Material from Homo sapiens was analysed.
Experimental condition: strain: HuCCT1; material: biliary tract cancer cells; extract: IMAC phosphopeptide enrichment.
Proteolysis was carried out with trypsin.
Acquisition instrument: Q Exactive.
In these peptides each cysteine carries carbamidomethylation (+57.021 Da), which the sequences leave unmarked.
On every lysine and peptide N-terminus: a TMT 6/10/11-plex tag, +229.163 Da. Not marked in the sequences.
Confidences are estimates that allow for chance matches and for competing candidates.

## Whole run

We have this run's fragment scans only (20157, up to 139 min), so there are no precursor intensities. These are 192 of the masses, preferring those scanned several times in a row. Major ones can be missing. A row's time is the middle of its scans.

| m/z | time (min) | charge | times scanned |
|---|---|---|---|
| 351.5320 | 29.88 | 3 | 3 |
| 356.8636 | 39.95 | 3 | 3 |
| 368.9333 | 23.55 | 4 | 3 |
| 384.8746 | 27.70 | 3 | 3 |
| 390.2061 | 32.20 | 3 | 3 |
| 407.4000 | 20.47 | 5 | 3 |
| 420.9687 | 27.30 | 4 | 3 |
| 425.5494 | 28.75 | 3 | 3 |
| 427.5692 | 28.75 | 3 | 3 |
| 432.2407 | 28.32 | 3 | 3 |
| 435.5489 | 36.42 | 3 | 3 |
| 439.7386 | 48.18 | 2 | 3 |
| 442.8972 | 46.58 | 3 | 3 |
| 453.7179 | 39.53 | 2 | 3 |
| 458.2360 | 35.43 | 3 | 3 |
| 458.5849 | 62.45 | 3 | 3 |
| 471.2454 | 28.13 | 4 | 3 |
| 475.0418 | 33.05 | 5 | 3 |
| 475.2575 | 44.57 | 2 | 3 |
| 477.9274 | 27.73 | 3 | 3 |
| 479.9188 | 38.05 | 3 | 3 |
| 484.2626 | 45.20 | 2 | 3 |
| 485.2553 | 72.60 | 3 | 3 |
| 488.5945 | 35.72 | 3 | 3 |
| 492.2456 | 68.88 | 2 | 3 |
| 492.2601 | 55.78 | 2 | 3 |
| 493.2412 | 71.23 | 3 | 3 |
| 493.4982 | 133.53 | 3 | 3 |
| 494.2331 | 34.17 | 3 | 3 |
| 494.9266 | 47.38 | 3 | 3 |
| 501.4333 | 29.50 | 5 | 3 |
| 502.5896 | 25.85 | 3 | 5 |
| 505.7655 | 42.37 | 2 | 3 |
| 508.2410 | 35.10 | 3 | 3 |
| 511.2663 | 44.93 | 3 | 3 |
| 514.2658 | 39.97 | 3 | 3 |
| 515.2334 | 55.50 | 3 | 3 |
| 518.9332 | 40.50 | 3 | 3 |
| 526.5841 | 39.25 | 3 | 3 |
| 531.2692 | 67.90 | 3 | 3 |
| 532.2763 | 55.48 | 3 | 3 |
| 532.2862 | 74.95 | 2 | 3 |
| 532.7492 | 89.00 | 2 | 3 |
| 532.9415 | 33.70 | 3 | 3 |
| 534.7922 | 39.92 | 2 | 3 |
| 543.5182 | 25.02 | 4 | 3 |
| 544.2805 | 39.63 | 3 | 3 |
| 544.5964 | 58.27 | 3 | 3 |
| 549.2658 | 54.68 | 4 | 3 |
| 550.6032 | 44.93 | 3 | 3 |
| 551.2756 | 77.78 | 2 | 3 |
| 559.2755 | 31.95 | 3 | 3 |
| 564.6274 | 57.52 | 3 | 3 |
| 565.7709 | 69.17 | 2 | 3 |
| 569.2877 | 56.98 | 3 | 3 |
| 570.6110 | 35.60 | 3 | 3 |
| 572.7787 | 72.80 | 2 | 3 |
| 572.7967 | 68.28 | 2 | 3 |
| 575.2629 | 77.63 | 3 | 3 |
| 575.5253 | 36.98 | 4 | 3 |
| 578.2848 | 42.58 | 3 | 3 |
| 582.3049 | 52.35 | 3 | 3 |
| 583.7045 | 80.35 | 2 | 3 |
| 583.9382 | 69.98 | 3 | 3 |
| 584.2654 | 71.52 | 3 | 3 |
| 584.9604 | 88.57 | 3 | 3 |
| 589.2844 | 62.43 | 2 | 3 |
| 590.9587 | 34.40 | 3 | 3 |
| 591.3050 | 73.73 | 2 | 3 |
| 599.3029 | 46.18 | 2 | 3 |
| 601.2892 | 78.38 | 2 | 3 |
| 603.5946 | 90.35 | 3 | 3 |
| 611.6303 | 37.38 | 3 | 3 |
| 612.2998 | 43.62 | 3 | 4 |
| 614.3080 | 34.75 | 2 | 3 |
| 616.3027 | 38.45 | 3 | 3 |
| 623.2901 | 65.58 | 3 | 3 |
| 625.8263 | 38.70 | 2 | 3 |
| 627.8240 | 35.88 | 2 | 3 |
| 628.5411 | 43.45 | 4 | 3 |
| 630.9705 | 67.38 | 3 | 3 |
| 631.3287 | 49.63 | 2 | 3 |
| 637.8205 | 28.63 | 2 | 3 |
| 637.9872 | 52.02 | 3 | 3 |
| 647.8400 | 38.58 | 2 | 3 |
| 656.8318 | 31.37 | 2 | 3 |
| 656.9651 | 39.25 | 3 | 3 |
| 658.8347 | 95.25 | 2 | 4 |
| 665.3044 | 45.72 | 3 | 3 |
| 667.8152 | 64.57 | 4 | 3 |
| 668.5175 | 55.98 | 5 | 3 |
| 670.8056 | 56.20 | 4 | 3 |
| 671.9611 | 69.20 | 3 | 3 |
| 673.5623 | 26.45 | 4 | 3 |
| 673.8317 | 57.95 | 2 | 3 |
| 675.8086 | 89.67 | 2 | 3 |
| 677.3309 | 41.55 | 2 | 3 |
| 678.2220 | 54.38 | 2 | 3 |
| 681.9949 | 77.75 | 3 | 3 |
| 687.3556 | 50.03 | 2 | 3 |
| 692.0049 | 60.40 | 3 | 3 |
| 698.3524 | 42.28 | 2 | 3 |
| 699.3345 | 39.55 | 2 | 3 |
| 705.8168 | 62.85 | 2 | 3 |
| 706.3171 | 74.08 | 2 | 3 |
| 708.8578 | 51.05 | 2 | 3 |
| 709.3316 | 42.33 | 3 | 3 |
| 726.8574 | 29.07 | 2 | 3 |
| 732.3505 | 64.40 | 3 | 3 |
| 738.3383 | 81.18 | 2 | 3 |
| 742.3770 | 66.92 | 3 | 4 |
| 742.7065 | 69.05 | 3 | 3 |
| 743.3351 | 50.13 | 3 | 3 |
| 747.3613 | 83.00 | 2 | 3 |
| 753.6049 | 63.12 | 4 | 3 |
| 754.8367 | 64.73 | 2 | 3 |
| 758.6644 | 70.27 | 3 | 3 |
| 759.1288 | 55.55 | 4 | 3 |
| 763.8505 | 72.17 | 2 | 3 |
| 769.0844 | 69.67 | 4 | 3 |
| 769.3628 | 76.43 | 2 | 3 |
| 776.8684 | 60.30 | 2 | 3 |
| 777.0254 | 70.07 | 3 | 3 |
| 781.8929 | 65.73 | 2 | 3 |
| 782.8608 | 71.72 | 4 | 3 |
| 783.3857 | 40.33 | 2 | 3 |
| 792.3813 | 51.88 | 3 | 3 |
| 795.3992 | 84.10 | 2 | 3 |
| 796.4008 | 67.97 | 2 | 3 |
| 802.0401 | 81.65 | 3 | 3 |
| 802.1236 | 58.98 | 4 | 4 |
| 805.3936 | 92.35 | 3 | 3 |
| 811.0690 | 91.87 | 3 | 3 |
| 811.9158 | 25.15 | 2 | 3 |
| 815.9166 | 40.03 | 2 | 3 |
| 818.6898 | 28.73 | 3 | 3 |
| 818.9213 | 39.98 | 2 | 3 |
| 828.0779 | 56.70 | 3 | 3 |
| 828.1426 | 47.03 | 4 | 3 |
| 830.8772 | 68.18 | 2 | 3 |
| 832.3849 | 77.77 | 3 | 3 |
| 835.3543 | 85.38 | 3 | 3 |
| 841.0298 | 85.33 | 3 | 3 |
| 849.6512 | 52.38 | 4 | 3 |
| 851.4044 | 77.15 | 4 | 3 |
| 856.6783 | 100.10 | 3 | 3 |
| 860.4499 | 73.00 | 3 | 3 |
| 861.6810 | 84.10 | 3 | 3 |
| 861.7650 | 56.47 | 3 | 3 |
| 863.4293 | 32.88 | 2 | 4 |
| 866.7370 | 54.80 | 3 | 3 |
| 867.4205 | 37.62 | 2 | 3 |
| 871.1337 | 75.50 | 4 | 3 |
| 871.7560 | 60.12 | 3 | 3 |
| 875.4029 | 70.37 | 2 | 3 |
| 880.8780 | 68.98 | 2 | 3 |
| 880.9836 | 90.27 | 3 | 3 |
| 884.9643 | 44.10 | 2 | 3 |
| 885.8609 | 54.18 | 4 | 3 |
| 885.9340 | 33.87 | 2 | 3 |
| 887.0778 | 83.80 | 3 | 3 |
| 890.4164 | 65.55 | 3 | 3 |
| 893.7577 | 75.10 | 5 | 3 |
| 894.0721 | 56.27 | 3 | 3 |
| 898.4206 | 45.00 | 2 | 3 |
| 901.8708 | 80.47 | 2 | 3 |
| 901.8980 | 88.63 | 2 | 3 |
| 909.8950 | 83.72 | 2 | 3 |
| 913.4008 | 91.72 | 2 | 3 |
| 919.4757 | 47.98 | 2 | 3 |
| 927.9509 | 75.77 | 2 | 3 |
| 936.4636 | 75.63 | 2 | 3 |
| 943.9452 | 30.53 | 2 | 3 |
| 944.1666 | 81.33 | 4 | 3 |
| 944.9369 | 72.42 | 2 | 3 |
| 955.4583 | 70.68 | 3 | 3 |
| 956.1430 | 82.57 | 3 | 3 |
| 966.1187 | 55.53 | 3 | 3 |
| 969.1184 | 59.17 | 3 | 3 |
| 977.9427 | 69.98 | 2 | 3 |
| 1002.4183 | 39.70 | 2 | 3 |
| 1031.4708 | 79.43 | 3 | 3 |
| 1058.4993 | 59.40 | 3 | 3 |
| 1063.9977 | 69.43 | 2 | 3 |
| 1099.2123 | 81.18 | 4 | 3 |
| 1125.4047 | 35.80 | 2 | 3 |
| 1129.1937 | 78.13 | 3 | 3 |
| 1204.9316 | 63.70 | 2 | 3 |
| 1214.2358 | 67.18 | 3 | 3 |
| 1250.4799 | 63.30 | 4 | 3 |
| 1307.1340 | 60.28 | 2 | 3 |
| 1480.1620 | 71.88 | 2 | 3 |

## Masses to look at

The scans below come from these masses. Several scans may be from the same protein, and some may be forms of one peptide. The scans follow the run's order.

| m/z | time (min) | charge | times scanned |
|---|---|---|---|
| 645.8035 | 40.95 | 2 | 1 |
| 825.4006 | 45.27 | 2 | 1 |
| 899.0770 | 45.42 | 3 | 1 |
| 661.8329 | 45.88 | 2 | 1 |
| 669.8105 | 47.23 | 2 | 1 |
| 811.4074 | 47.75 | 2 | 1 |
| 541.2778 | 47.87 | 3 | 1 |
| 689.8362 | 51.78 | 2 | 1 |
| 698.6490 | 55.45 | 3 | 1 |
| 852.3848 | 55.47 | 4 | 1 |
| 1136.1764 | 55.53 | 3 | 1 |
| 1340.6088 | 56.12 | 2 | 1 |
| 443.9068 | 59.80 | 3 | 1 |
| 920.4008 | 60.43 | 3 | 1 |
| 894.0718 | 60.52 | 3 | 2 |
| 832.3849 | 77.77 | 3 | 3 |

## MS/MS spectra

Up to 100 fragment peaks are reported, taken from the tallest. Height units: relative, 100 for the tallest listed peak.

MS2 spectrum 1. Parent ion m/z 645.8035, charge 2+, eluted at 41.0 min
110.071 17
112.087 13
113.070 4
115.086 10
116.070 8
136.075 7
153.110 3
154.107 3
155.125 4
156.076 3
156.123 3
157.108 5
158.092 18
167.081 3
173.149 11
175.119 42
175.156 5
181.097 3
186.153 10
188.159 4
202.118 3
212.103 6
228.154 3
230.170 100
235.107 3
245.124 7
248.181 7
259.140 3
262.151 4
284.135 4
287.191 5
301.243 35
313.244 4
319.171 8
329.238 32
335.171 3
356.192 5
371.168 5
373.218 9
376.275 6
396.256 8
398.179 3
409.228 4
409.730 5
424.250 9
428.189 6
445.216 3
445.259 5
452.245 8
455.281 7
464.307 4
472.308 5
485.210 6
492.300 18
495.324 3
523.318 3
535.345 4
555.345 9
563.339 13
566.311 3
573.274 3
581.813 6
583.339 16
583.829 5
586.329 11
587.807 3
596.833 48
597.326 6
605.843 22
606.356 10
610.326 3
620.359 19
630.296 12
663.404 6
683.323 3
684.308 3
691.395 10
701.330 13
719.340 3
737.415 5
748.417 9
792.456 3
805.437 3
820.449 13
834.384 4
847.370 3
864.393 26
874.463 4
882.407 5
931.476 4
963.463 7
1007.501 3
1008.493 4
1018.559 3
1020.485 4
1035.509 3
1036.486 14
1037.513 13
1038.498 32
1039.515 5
Best match: VYAGAGGS[Phospho]GSR (99%)
Ions assigned: {"Imm-R-NH3": 112.087, "Imm-Y": 136.075, "y1-H2O": 157.108, "y1-NH3": 158.092, "y1": 175.119, "cleaved tag": 230.170, "y2-NH3": 245.124, "y2": 262.151, "a1": 301.243, "y3": 319.171, "b1": 329.238, "y5-H3PO4": 445.216, "a2": 464.307, "b2": 492.300, "a3": 535.345, "b3": 563.339, "y7-H3PO4": 573.274, "b4": 620.359, "y8-H3PO4": 630.296, "a5": 663.404, "b5": 691.395, "y9-H3PO4": 701.330, "b6": 748.417, "b7": 805.437, "y10-H3PO4": 864.393, "b8-H3PO4": 874.463, "b9-H3PO4": 931.476}

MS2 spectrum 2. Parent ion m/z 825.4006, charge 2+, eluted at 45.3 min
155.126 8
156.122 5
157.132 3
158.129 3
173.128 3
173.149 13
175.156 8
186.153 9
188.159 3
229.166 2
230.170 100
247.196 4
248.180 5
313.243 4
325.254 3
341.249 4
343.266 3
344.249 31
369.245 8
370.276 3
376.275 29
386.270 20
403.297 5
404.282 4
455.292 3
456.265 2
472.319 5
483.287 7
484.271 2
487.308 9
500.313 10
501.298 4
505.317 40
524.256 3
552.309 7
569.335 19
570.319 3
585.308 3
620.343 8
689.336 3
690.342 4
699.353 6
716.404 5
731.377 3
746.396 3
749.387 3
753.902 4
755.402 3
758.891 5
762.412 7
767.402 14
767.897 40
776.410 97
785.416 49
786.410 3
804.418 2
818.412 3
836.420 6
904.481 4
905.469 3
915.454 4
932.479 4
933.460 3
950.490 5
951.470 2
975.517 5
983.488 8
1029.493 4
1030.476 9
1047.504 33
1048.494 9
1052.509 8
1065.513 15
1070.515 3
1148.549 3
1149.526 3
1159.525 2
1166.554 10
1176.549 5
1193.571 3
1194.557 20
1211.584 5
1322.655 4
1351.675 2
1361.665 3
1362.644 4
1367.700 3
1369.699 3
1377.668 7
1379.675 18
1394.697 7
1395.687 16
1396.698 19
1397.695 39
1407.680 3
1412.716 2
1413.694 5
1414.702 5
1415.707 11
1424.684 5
Best match: RNSFS[Phospho]EN[Deamidated]EK (75%)
Ions assigned: {"cleaved tag": 230.170, "y1": 376.275, "b1": 386.270, "a2": 472.319, "b2-NH3": 483.287, "y2-H2O": 487.308, "b2": 500.313, "y2": 505.317, "b7-H3PO4^2": 524.256, "b3-H2O": 569.335, "b3-NH3": 570.319, "y3": 620.343, "b4-H2O": 716.404, "y4-H2O": 731.377, "y4": 749.387, "precursor-H3PO4^2": 776.410, "y5-H3PO4": 818.412, "b6-H3PO4": 932.479, "b7-H3PO4": 1047.504, "y7-H3PO4": 1052.509, "y8-H3PO4": 1166.554, "b8-H3PO4": 1176.549}

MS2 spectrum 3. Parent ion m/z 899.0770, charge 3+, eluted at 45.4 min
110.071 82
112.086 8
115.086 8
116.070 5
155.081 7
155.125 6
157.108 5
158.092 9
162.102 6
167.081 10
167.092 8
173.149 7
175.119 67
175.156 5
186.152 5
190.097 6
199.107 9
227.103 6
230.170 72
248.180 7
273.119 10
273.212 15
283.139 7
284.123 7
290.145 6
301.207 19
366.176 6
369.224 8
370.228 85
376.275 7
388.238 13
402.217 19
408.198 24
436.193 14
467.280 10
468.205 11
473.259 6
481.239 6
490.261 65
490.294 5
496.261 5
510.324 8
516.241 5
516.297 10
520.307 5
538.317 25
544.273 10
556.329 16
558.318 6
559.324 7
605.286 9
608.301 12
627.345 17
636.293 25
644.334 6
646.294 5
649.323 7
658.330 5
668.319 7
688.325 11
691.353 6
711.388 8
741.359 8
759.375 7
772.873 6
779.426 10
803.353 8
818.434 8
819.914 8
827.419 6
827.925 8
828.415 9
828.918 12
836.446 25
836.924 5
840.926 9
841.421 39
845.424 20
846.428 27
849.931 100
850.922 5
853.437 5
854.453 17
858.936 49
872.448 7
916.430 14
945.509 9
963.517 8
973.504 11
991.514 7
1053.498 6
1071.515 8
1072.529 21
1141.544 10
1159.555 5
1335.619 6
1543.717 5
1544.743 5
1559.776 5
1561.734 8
Best match: AS[Phospho]PAPGSGHPEGPGAHLDM[Oxidation]NSLDR (70%); alternatively ASPAPGSGHPEGPGAHLDM[Oxidation]NS[Phospho]LDR (20%)
These differ only in where the modification sits.
Ions assigned (best match): {"Imm-H": 110.071, "Imm-R-NH3": 112.086, "y1-H2O": 157.108, "y1-NH3": 158.092, "y1": 175.119, "cleaved tag": 230.170, "y2-NH3": 273.119, "a1": 273.212, "int GPGA": 283.139, "int PEG": 284.123, "y2": 290.145, "b1": 301.207, "int HLD": 366.176, "b2-H3PO4": 370.228, "int PGSGH": 436.193, "b3-H3PO4": 467.280, "b2": 468.205, "y4": 490.261, "b4-H3PO4": 538.317, "a4": 608.301, "b4": 636.293, "b7-H3PO4": 779.426, "b8-H3PO4": 836.446, "b9-H3PO4": 973.504}

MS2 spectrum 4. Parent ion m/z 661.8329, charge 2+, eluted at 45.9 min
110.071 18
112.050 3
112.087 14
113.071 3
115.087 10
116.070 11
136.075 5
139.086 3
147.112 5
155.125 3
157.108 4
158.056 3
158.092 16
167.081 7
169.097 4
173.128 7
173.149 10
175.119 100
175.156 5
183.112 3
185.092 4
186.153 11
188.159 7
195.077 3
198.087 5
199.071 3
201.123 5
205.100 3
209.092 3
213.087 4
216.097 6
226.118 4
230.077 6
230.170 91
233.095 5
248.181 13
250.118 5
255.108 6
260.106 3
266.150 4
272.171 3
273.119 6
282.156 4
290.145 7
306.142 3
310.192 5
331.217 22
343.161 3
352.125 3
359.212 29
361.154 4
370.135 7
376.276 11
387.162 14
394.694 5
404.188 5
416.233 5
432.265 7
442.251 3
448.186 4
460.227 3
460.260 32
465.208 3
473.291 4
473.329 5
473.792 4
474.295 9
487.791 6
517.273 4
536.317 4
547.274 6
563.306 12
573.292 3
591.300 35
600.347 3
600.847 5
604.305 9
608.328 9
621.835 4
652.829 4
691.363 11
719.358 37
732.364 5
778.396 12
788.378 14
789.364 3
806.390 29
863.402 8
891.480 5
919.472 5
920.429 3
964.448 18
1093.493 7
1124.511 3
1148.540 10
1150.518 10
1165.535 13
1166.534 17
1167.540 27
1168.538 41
Best match: ETMQSLNDR (99%)
Ions assigned: {"Imm-R-NH3": 112.087, "y1-H2O": 157.108, "y1-NH3": 158.092, "int SL-CO": 173.128, "y1": 175.119, "int SL-H2O": 183.112, "int QS-H2O": 198.087, "int SL": 201.123, "int TM-CO": 205.100, "int QS": 216.097, "int ND": 230.077, "cleaved tag": 230.170, "int TM": 233.095, "int MQ": 260.106, "y2-NH3": 273.119, "y2": 290.145, "a1": 331.217, "int LND": 343.161, "b1": 359.212, "int TMQ": 361.154, "y3-NH3": 387.162, "y3": 404.188, "a2": 432.265, "b2-H2O": 442.251, "int TMQS": 448.186, "b2": 460.260, "y4": 517.273, "a3": 563.306, "b3-H2O": 573.292, "b3": 591.300, "y5": 604.305, "precursor-H2O^2": 652.829, "a4": 691.363, "b4": 719.358, "y6": 732.364, "a5": 778.396, "b5-H2O": 788.378, "b5-NH3": 789.364, "b5": 806.390, "y7": 863.402, "a6": 891.480, "b6": 919.472, "y8": 964.448, "b8": 1148.540}

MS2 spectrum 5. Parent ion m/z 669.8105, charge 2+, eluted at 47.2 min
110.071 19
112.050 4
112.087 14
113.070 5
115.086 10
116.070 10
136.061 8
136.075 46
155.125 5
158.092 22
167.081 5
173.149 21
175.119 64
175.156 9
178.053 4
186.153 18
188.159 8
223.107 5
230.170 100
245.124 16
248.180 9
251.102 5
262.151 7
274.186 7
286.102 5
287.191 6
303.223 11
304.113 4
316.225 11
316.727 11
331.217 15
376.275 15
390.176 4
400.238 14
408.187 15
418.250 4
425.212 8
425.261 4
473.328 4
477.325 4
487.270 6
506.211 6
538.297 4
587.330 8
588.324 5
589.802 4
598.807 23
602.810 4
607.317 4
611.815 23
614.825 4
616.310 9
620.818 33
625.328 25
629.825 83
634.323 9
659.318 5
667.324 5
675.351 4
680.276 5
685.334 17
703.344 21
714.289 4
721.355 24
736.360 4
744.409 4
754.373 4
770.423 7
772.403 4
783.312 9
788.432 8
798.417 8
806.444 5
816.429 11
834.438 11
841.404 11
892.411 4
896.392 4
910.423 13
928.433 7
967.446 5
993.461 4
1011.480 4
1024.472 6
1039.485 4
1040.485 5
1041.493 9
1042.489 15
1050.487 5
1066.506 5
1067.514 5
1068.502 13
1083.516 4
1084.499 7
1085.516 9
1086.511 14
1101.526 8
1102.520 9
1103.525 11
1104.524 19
Best match: TS[Phospho]SESIYSR (60%); alternatively TSS[Phospho]ESIYSR (35%)
These differ only in where the modification sits.
Ions assigned (best match): {"Imm-R-NH3": 112.087, "Imm-Y": 136.075, "y1-NH3": 158.092, "y1": 175.119, "cleaved tag": 230.170, "y2-NH3": 245.124, "y2": 262.151, "int SES-H2O": 286.102, "a1": 303.223, "int SES": 304.113, "b1": 331.217, "b2-H3PO4": 400.238, "y3-NH3": 408.187, "y3": 425.212, "b3-H3PO4": 487.270, "y4": 538.297, "y5-H2O": 607.317, "b4-H3PO4": 616.310, "precursor-H3PO4^2": 620.818, "y5": 625.328, "b5-H3PO4": 703.344, "b4": 714.289, "y6-H2O": 736.360, "y6": 754.373, "b5-H2O": 783.312, "b6-H3PO4": 816.429, "y7": 841.404, "b6-H2O": 896.392, "y8-H3PO4": 910.423}

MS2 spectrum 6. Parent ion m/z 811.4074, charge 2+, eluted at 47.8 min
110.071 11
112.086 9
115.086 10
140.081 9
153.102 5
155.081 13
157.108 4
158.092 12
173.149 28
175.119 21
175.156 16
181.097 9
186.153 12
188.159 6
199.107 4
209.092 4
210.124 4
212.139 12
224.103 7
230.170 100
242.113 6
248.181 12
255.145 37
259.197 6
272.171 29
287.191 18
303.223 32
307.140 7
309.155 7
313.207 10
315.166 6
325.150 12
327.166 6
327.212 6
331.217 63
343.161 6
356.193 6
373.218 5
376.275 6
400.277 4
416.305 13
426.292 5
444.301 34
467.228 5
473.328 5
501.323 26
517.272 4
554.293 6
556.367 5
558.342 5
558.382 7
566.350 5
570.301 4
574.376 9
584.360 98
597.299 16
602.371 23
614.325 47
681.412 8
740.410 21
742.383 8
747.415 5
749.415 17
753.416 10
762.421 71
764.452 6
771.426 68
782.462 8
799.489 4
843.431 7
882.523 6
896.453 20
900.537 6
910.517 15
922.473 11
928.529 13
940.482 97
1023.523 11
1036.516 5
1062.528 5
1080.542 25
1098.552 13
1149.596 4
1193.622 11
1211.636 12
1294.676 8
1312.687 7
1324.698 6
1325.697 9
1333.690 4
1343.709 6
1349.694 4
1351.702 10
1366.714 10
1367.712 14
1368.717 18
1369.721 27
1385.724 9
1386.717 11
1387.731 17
Best match: TLGT[Phospho]PTQPGSTPR (95%)
Ions assigned: {"Imm-R-NH3": 112.086, "int PG": 155.081, "y1-H2O": 157.108, "y1-NH3": 158.092, "y1": 175.119, "int PT-H2O": 181.097, "int PT": 199.107, "int PGS-H2O": 224.103, "cleaved tag": 230.170, "int PGS": 242.113, "y2-NH3": 255.145, "y2": 272.171, "a1": 303.223, "int PTQ-H2O": 309.155, "int PTQ": 327.166, "b1": 331.217, "int PGST": 343.161, "y3-NH3": 356.193, "y3": 373.218, "a2": 416.305, "b2-H2O": 426.292, "b2": 444.301, "a3": 473.328, "b3": 501.323, "y5": 517.272, "b4-H3PO4": 584.360, "y6-NH3": 597.299, "y6": 614.325, "b5-H3PO4": 681.412, "y7": 742.383, "precursor-H3PO4^2": 762.421, "b6-H3PO4": 782.462, "y8": 843.431, "b7-H3PO4": 910.517, "y9-H2O": 922.473, "y9": 940.482, "y10-H3PO4": 1023.523, "y11-H3PO4": 1080.542, "y12-H3PO4": 1193.622}

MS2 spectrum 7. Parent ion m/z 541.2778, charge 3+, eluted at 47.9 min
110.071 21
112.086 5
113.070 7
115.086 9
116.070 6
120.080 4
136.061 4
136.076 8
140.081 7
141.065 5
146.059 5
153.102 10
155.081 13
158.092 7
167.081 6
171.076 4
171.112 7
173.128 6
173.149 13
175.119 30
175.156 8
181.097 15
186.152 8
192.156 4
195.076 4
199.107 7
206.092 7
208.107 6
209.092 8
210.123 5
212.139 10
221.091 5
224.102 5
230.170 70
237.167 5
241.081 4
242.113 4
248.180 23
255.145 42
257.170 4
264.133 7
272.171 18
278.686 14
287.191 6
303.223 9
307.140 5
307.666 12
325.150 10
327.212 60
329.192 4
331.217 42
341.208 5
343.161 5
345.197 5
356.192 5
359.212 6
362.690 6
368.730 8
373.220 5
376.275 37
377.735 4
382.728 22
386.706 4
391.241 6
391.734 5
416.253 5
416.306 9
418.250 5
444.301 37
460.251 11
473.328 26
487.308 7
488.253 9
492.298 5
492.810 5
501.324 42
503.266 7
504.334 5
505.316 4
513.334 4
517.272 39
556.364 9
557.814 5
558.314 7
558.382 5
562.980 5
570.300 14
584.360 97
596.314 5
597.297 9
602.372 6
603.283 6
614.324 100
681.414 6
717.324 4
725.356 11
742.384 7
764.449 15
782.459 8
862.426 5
The same neutral mass as scan 6, at another charge and at about the same time. Recurring here: scan 6's b2, b3, y1, y2, y3, y5, y6 and y7.
Best match: TLGT[Phospho]PTQPGSTPR (85%); alternatively TLGTPT[Phospho]QPGSTPR (15%)
These differ only in where the modification sits.
Ions assigned (best match): {"Imm-R-NH3": 112.086, "int PG": 155.081, "y1-NH3": 158.092, "int LG": 171.112, "y1": 175.119, "int PT-H2O": 181.097, "int PT": 199.107, "int PGS-H2O": 224.102, "cleaved tag": 230.170, "int PGS": 242.113, "y2-NH3": 255.145, "y2": 272.171, "a1": 303.223, "y6^2": 307.666, "b1": 331.217, "int PGST": 343.161, "y3-NH3": 356.192, "y7-H2O^2": 362.690, "y3": 373.220, "a2": 416.306, "b2": 444.301, "y4": 460.251, "a3": 473.328, "b3": 501.324, "y5": 517.272, "b4-H3PO4": 584.360, "y6-H2O": 596.314, "y6-NH3": 597.297, "y6": 614.324, "b5-H3PO4": 681.414, "y7-NH3": 725.356, "y7": 742.384, "b6-H3PO4": 782.459, "b6-H2O": 862.426}

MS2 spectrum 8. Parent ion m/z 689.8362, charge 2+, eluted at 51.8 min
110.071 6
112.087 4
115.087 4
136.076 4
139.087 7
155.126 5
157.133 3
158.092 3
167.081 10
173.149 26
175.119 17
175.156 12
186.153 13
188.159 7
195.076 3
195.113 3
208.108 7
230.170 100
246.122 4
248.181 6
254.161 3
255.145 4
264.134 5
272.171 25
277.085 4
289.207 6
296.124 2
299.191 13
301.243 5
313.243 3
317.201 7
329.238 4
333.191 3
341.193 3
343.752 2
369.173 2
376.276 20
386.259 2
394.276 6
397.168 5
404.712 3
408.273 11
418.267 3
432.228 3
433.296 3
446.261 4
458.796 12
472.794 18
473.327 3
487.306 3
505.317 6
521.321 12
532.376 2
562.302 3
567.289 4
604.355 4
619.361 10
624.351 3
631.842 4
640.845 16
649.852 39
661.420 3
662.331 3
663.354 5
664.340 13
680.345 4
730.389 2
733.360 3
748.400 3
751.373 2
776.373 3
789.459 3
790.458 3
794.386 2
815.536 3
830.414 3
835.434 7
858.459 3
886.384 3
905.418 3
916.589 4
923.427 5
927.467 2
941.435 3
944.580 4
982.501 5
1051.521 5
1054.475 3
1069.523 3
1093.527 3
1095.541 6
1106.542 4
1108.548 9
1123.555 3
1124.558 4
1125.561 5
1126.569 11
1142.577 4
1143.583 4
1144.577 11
Best match: S[Phospho]FSENEK (90%)
Ions assigned: {"cleaved tag": 230.170, "a1": 369.173, "y1": 376.276, "b1": 397.168, "b2-H3PO4": 446.261, "y2-H2O": 487.306, "y2": 505.317, "y3": 619.361, "precursor-H3PO4^2": 640.845, "b4-H3PO4": 662.331, "y4-H2O": 730.389, "y4": 748.400, "b5-H3PO4": 776.373, "y5": 835.434, "b6-H3PO4": 905.418, "y6": 982.501}

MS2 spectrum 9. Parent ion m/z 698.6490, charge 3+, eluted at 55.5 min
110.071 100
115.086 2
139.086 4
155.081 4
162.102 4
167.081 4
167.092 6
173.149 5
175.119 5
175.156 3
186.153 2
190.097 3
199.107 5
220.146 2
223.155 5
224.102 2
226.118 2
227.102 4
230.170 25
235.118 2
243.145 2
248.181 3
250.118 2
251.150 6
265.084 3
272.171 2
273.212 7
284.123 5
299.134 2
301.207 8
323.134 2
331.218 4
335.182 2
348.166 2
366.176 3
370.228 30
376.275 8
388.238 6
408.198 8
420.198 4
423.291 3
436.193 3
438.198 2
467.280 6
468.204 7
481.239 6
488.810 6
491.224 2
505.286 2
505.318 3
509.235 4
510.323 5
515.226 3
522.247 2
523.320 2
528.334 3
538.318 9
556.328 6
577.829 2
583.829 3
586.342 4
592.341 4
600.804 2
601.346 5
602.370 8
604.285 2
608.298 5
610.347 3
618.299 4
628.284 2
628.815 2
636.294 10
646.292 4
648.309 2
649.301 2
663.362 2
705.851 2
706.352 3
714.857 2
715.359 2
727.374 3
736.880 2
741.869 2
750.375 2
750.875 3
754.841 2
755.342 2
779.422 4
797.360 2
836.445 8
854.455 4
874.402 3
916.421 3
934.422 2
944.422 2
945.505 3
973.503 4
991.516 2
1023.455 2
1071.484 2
Best match: AS[Phospho]PAPGSGHPEGPGAHLDM (98%)
Ions assigned: {"Imm-H": 110.071, "int PG": 155.081, "int PE-CO": 199.107, "int HL-CO": 223.155, "int APG": 226.118, "int PE": 227.102, "cleaved tag": 230.170, "int HP": 235.118, "int HL": 251.150, "y2": 265.084, "a1": 273.212, "int PEG": 284.123, "int PGSG": 299.134, "b1": 301.207, "int HLD": 366.176, "b2-H3PO4": 370.228, "int PGSGH": 436.193, "int PEGPG": 438.198, "b3-H3PO4": 467.280, "b2": 468.204, "int PEGPGA": 509.235, "y4": 515.226, "b4-H3PO4": 538.318, "a4": 608.298, "b12-H3PO4^2": 628.815, "b4": 636.294, "b14-H3PO4^2": 705.851, "b14-H3PO4^2 iso1": 706.352, "b14^2": 754.841, "b14^2 iso1": 755.342, "b7-H3PO4": 779.422, "y8": 797.360, "b8-H3PO4": 836.445, "b8": 934.422, "b9-H3PO4": 973.503, "y10": 1023.455, "b9": 1071.484}

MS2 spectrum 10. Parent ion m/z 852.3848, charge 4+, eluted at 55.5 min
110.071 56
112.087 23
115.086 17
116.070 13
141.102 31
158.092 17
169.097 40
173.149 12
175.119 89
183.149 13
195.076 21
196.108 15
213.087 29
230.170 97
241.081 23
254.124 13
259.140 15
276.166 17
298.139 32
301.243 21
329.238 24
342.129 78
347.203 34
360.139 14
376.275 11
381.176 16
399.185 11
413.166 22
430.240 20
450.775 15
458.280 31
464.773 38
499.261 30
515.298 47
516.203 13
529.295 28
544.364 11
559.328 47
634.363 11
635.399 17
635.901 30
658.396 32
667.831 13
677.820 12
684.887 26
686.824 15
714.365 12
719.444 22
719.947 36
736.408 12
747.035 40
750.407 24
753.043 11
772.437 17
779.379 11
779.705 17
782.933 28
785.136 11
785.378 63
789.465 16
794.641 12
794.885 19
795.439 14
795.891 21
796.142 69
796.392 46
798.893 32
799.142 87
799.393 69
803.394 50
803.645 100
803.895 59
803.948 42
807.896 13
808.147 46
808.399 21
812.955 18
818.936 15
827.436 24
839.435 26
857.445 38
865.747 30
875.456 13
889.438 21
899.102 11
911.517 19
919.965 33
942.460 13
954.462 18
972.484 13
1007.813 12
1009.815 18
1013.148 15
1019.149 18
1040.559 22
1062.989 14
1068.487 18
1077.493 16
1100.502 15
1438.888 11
Best match: VETVNREPLTMHS[Phospho]DREDDTASVST[Phospho]ATR (25%); alternatively VETVNREPLTMHSDREDDTASVS[Phospho]T[Phospho]ATR (25%); alternatively VETVNREPLTMHSDREDDT[Phospho]ASVST[Phospho]ATR (15%); alternatively VETVNREPLTMHSDREDDTAS[Phospho]VST[Phospho]ATR (15%)
These differ only in where the modification sits.
Ions assigned (best match): {"Imm-H": 110.071, "Imm-R-NH3": 112.087, "y1-NH3": 158.092, "y1": 175.119, "cleaved tag": 230.170, "y2-NH3": 259.140, "y2": 276.166, "a1": 301.243, "b1": 329.238, "y3": 347.203, "y4-H3PO4": 430.240, "b2": 458.280, "b6^2": 464.773, "int VNRE": 499.261, "int DRED": 516.203, "b7^2": 529.295, "b3": 559.328, "b9^2": 634.363, "b4": 658.396, "b10^2": 684.887, "b11^2": 750.407, "b5": 772.437, "b12^2": 818.936, "y9-H3PO4": 875.456, "b6-NH3": 911.517, "b7-NH3": 1040.559}

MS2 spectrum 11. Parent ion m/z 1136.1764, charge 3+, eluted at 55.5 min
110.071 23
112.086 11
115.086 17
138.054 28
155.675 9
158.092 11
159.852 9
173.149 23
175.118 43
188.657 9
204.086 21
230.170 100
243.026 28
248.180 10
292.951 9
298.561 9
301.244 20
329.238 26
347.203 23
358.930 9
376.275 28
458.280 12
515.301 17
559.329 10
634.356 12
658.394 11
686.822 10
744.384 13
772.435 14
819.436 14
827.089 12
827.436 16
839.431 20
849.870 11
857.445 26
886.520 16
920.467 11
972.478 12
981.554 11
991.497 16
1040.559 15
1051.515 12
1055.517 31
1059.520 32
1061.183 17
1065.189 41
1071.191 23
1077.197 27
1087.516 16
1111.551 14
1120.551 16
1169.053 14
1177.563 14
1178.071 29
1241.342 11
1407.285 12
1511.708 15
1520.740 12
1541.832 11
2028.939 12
Best match: VETVNREPLTMHSDREDDT[Phospho]AS[Phospho]VSTATR (15%); alternatively VETVNREPLTMHSDREDDT[Phospho]ASVST[Phospho]ATR (10%); alternatively VETVNREPLTMHSDREDDTAS[Phospho]VST[Phospho]ATR (10%); alternatively VETVNREPLTMHSDREDDTASVS[Phospho]T[Phospho]ATR (10%)
These differ only in where the modification sits.
Ions assigned (best match): {"Imm-H": 110.071, "Imm-R-NH3": 112.086, "y1-NH3": 158.092, "y1": 175.118, "cleaved tag": 230.170, "a1": 301.244, "b1": 329.238, "y3": 347.203, "b2": 458.280, "b3": 559.329, "y6": 634.356, "b4": 658.394, "b5": 772.435, "b7-NH3": 1040.559, "b18-NH3^2": 1169.053, "b18^2": 1177.563, "b18^2 iso1": 1178.071}

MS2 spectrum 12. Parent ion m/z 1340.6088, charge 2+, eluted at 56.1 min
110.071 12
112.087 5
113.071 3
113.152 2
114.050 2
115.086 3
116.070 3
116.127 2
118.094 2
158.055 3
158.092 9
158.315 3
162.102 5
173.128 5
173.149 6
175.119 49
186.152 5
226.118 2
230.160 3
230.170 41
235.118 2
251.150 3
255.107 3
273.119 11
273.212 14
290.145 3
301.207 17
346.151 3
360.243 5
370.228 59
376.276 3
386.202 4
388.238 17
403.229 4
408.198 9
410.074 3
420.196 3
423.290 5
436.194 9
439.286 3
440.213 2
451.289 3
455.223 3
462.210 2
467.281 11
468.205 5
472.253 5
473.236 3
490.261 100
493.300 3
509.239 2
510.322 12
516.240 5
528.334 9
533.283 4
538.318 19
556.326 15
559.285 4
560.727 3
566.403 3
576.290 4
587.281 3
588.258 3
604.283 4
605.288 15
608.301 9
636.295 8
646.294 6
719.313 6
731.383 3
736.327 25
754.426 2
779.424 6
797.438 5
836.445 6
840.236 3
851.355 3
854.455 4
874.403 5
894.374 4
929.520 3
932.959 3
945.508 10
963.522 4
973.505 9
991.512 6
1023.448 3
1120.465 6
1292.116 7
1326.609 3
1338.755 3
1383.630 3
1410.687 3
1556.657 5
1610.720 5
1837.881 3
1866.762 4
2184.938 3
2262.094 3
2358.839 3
Best match: ASPAPGSGHPEGPGAHLDMNS[Phospho]LDR as its M+1 isotope (50%); alternatively ASPAPGSGHPEGPGAHLDMN[Deamidated]S[Phospho]LDR (30%); alternatively AS[Phospho]PAPGSGHPEGPGAHLDMNSLDR as its M+1 isotope (10%)
Ions assigned (best match): {"Imm-H": 110.071, "Imm-R-NH3": 112.087, "y1-NH3": 158.092, "y1": 175.119, "int APG": 226.118, "cleaved tag": 230.170, "y2-NH3": 273.119, "a1": 273.212, "y2": 290.145, "b1": 301.207, "a2": 360.243, "b2-H2O": 370.228, "y3-NH3": 386.202, "b2": 388.238, "y3": 403.229, "int PGSGH": 436.194, "b3-H2O": 467.281, "y4-H3PO4": 472.253, "a4": 528.334, "b4-H2O": 538.318, "b4": 556.326, "b7-H2O": 779.424, "b7": 797.438, "b8-H2O": 836.445, "b8": 854.455, "b18^2": 932.959, "a9": 963.522, "b9-H2O": 973.505, "b9": 991.512, "b14-H2O": 1410.687}

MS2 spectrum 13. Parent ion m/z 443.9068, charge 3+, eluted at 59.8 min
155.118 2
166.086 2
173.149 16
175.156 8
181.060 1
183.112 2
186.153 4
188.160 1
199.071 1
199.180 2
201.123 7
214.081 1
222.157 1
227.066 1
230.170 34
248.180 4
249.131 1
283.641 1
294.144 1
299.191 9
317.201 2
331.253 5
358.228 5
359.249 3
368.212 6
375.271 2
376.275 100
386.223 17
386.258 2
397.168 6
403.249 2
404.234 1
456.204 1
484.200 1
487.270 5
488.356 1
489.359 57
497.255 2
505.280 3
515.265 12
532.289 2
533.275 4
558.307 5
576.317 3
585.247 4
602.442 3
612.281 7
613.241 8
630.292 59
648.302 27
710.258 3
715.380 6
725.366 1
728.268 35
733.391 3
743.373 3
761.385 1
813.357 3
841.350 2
Best match: S[Phospho]SEDIIK (50%); alternatively SS[Phospho]EDIIK (45%)
These differ only in where the modification sits.
Ions assigned (best match): {"cleaved tag": 230.170, "y1-NH3": 359.249, "y1": 376.275, "b2-H3PO4": 386.223, "b1": 397.168, "a2": 456.204, "b2": 484.200, "y2": 489.359, "b3-H3PO4": 515.265, "a3": 585.247, "y3": 602.442, "b3": 613.241, "b4-H3PO4": 630.292, "b4-H2O": 710.258, "b4": 728.268, "b5-H3PO4": 743.373, "a5": 813.357, "b5": 841.350}

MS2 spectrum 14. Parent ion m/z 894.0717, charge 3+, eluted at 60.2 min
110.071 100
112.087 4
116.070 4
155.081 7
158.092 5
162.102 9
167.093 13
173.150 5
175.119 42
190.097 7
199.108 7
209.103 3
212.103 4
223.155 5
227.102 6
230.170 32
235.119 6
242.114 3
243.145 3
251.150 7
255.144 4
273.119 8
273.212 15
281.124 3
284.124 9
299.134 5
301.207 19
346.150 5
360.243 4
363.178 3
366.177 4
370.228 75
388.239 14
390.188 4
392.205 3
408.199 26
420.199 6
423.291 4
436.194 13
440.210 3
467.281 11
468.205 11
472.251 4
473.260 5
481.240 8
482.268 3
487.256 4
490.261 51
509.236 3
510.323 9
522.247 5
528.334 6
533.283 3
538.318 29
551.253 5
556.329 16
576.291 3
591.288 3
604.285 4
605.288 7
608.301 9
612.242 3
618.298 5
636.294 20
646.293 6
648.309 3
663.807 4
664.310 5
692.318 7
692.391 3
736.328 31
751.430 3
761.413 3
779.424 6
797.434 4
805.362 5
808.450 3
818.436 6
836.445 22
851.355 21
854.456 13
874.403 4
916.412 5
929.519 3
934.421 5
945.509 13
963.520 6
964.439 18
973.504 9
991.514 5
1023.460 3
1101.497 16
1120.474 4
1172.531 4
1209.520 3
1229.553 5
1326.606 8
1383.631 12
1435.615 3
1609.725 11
Best match: AS[Phospho]PAPGSGHPEGPGAHLDMNSLDR as its M+1 isotope (90%)
Ions assigned: {"Imm-H": 110.071, "Imm-R-NH3": 112.087, "int PG": 155.081, "y1-NH3": 158.092, "y1": 175.119, "int PE-CO": 199.108, "int AH": 209.103, "int GPG": 212.103, "int HL-CO": 223.155, "int PE": 227.102, "cleaved tag": 230.170, "int HP": 235.119, "int PGS": 242.114, "int HL": 251.150, "y2-NH3": 273.119, "a1": 273.212, "int PEG": 284.124, "int PGSG": 299.134, "b1": 301.207, "int PGAH": 363.178, "int HLD": 366.177, "b2-H3PO4": 370.228, "int PGSGH": 436.194, "a2": 440.210, "b3-H3PO4": 467.281, "b2": 468.205, "y4-H2O": 472.251, "b9-H3PO4^2": 487.256, "y4": 490.261, "int PEGPGA": 509.236, "b4-H3PO4": 538.318, "int PGAHLD": 591.288, "a4": 608.301, "b4": 636.294, "b6-H3PO4": 692.391, "b7-H3PO4": 779.424, "b8-H3PO4": 836.445, "b8-H2O": 916.412, "b8": 934.421, "b9-H3PO4": 973.504}

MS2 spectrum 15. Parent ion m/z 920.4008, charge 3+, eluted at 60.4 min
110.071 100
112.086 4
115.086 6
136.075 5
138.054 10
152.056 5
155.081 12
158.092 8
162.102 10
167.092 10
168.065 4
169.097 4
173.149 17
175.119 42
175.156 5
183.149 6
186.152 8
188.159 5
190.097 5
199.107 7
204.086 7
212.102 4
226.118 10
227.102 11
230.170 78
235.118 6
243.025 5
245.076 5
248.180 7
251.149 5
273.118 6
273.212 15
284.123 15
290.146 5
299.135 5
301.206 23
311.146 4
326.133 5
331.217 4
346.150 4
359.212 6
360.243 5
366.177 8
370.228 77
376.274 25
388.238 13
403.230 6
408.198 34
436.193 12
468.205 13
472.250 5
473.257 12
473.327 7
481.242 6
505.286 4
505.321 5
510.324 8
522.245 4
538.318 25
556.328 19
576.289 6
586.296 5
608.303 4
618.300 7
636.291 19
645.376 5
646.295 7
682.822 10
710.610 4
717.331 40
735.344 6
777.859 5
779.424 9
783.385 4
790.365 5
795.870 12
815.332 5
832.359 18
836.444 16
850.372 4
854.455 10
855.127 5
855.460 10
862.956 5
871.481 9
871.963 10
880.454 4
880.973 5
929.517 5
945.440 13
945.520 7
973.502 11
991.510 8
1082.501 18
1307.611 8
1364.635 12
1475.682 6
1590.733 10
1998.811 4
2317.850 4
Relative to scan 9, this peptide measures about 665.26 Da heavier. Shared peaks include scan 9's b1, b2 and b4.
Best match: AS[Phospho]PAPGSGHPEGPGAHLDMNS[Phospho]LDR (99%)
Ions assigned: {"Imm-H": 110.071, "Imm-R-NH3": 112.086, "int PG": 155.081, "y1-NH3": 158.092, "int PA": 169.097, "y1": 175.119, "int PE-CO": 199.107, "int GPG": 212.102, "int APG": 226.118, "int PE": 227.102, "cleaved tag": 230.170, "int HP": 235.118, "int HL": 251.149, "y2-NH3": 273.118, "a1": 273.212, "int PEG": 284.123, "y2": 290.146, "int PGSG": 299.135, "b1": 301.206, "int HLD": 366.177, "b2-H3PO4": 370.228, "y3": 403.230, "int PGSGH": 436.193, "b2": 468.205, "y4-H3PO4": 472.250, "b4-H3PO4": 538.318, "y5-H3PO4": 586.296, "a4": 608.303, "b4": 636.291, "y13-H3PO4^2": 682.822, "y6-H3PO4": 717.331, "b7-H3PO4": 779.424, "b6": 790.365, "y15-H3PO4^2": 795.870, "y7-H3PO4": 832.359, "b8-H3PO4": 836.444, "y8-H3PO4": 945.440, "b9-H3PO4": 973.502, "y9-H3PO4": 1082.501, "y12-H3PO4": 1307.611, "y13-H3PO4": 1364.635, "y15-H3PO4": 1590.733}

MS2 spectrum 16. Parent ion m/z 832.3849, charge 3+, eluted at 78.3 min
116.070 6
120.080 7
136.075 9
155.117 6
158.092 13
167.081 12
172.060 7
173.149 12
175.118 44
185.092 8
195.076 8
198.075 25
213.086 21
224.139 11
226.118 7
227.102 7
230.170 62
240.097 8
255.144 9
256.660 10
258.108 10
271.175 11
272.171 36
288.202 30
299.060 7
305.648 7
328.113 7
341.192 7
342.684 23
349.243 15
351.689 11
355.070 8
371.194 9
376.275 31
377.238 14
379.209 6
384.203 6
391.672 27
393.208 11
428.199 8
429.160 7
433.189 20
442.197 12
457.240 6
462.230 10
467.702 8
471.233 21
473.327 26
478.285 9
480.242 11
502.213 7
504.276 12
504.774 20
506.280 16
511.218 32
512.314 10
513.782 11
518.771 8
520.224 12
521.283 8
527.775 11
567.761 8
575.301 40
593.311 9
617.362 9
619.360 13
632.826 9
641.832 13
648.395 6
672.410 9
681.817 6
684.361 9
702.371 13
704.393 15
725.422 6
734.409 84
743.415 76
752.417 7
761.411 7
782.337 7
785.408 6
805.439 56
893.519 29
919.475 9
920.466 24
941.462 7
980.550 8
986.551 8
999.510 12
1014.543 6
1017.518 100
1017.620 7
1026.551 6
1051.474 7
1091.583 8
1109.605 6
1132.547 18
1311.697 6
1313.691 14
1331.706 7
Best match: RGS[Phospho]GDTSS[Phospho]LIDPDTSLSELR (55%); alternatively RGS[Phospho]GDTS[Phospho]SLIDPDTSLSELR (30%)
These differ only in where the modification sits.
Ions assigned (best match): {"y1-NH3": 158.092, "y1": 175.118, "cleaved tag": 230.170, "b3-H3PO4^2": 256.660, "y2-NH3": 271.175, "y2": 288.202, "b3^2": 305.648, "int DPD": 328.113, "b5-H3PO4^2": 342.684, "b5^2": 391.672, "b6-H3PO4^2": 393.208, "int DPDT": 429.160, "b6-H2O^2": 433.189, "b6^2": 442.197, "y4": 504.276, "b3-H3PO4": 512.314, "b8-H3PO4^2": 520.224, "y5": 617.362, "b5-H3PO4": 684.361, "y6": 704.393, "b5": 782.337, "b6-H3PO4": 785.408, "y7": 805.439, "y8": 920.466, "y9-H2O": 999.510, "y9": 1017.518, "y10": 1132.547}

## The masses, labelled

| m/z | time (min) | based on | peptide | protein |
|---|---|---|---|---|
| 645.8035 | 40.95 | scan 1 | VYAGAGGS[Phospho]GSR | KRT18 (or a close relative) |
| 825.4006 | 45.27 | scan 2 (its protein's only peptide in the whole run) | RNSFS[Phospho]EN[Deamidated]EK (uncertain) | CWC22, if the peptide is right (rests on one peptide) |
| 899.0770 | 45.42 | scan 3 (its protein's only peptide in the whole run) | AS[Phospho]PAPGSGHPEGPGAHLDM[Oxidation]NSLDR (site uncertain) | TOMM70 (rests on one peptide) |
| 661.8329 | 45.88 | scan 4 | ETMQSLNDR | KRT18 (or a close relative) |
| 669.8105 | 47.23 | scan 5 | TS[Phospho]SESIYSR (site uncertain) | ABLIM1 |
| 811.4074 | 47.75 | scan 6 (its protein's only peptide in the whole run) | TLGT[Phospho]PTQPGSTPR | NUP35 (rests on one peptide) |
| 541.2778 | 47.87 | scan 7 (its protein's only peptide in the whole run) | TLGT[Phospho]PTQPGSTPR (site uncertain) | NUP35 (rests on one peptide) |
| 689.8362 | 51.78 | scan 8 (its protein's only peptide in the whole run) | S[Phospho]FSENEK | CWC22 (rests on one peptide) |
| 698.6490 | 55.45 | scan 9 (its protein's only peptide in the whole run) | AS[Phospho]PAPGSGHPEGPGAHLDM | TOMM70 (rests on one peptide) |
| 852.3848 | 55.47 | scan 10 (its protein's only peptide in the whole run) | VETVNREPLTMHS[Phospho]DREDDTASVST[Phospho]ATR (only a guess) | KIRREL1, if the peptide is right (rests on one peptide) |
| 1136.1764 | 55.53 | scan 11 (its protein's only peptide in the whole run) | VETVNREPLTMHSDREDDT[Phospho]AS[Phospho]VSTATR (only a guess) | KIRREL1, if the peptide is right (rests on one peptide) |
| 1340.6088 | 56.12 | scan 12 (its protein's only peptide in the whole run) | ASPAPGSGHPEGPGAHLDMNS[Phospho]LDR as its M+1 isotope (modification uncertain) | TOMM70 (rests on one peptide) |
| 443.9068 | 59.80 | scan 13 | S[Phospho]SEDIIK (site uncertain) | ABLIM1 (or a close relative) |
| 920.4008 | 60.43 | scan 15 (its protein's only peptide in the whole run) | AS[Phospho]PAPGSGHPEGPGAHLDMNS[Phospho]LDR | TOMM70 (rests on one peptide) |
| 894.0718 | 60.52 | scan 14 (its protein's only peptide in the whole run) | AS[Phospho]PAPGSGHPEGPGAHLDMNSLDR as its M+1 isotope | TOMM70 (rests on one peptide) |
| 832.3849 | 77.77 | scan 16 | RGS[Phospho]GDTSS[Phospho]LIDPDTSLSELR (site uncertain) | LRRFIP2 |

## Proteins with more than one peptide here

- Scans 1 and 4: 2 peptides of Keratin, type I cytoskeletal 18 (KRT18, P05783). These scans cover residues 35-45 and 82-90 of its 430 residues. 1 of the peptides could also come from a close relative.
- Scans 3, 9, 12, 14 and 15: 2 peptides of Mitochondrial import receptor subunit TOM70 (TOMM70, O94826). These scans cover residues 90-113 of its 608 residues.
- Scans 5 and 13: 2 peptides of Actin-binding LIM protein 1 (ABLIM1, O14639). These scans cover residues 351-359 and 540-546 of its 778 residues. 1 of the peptides could also come from a close relative.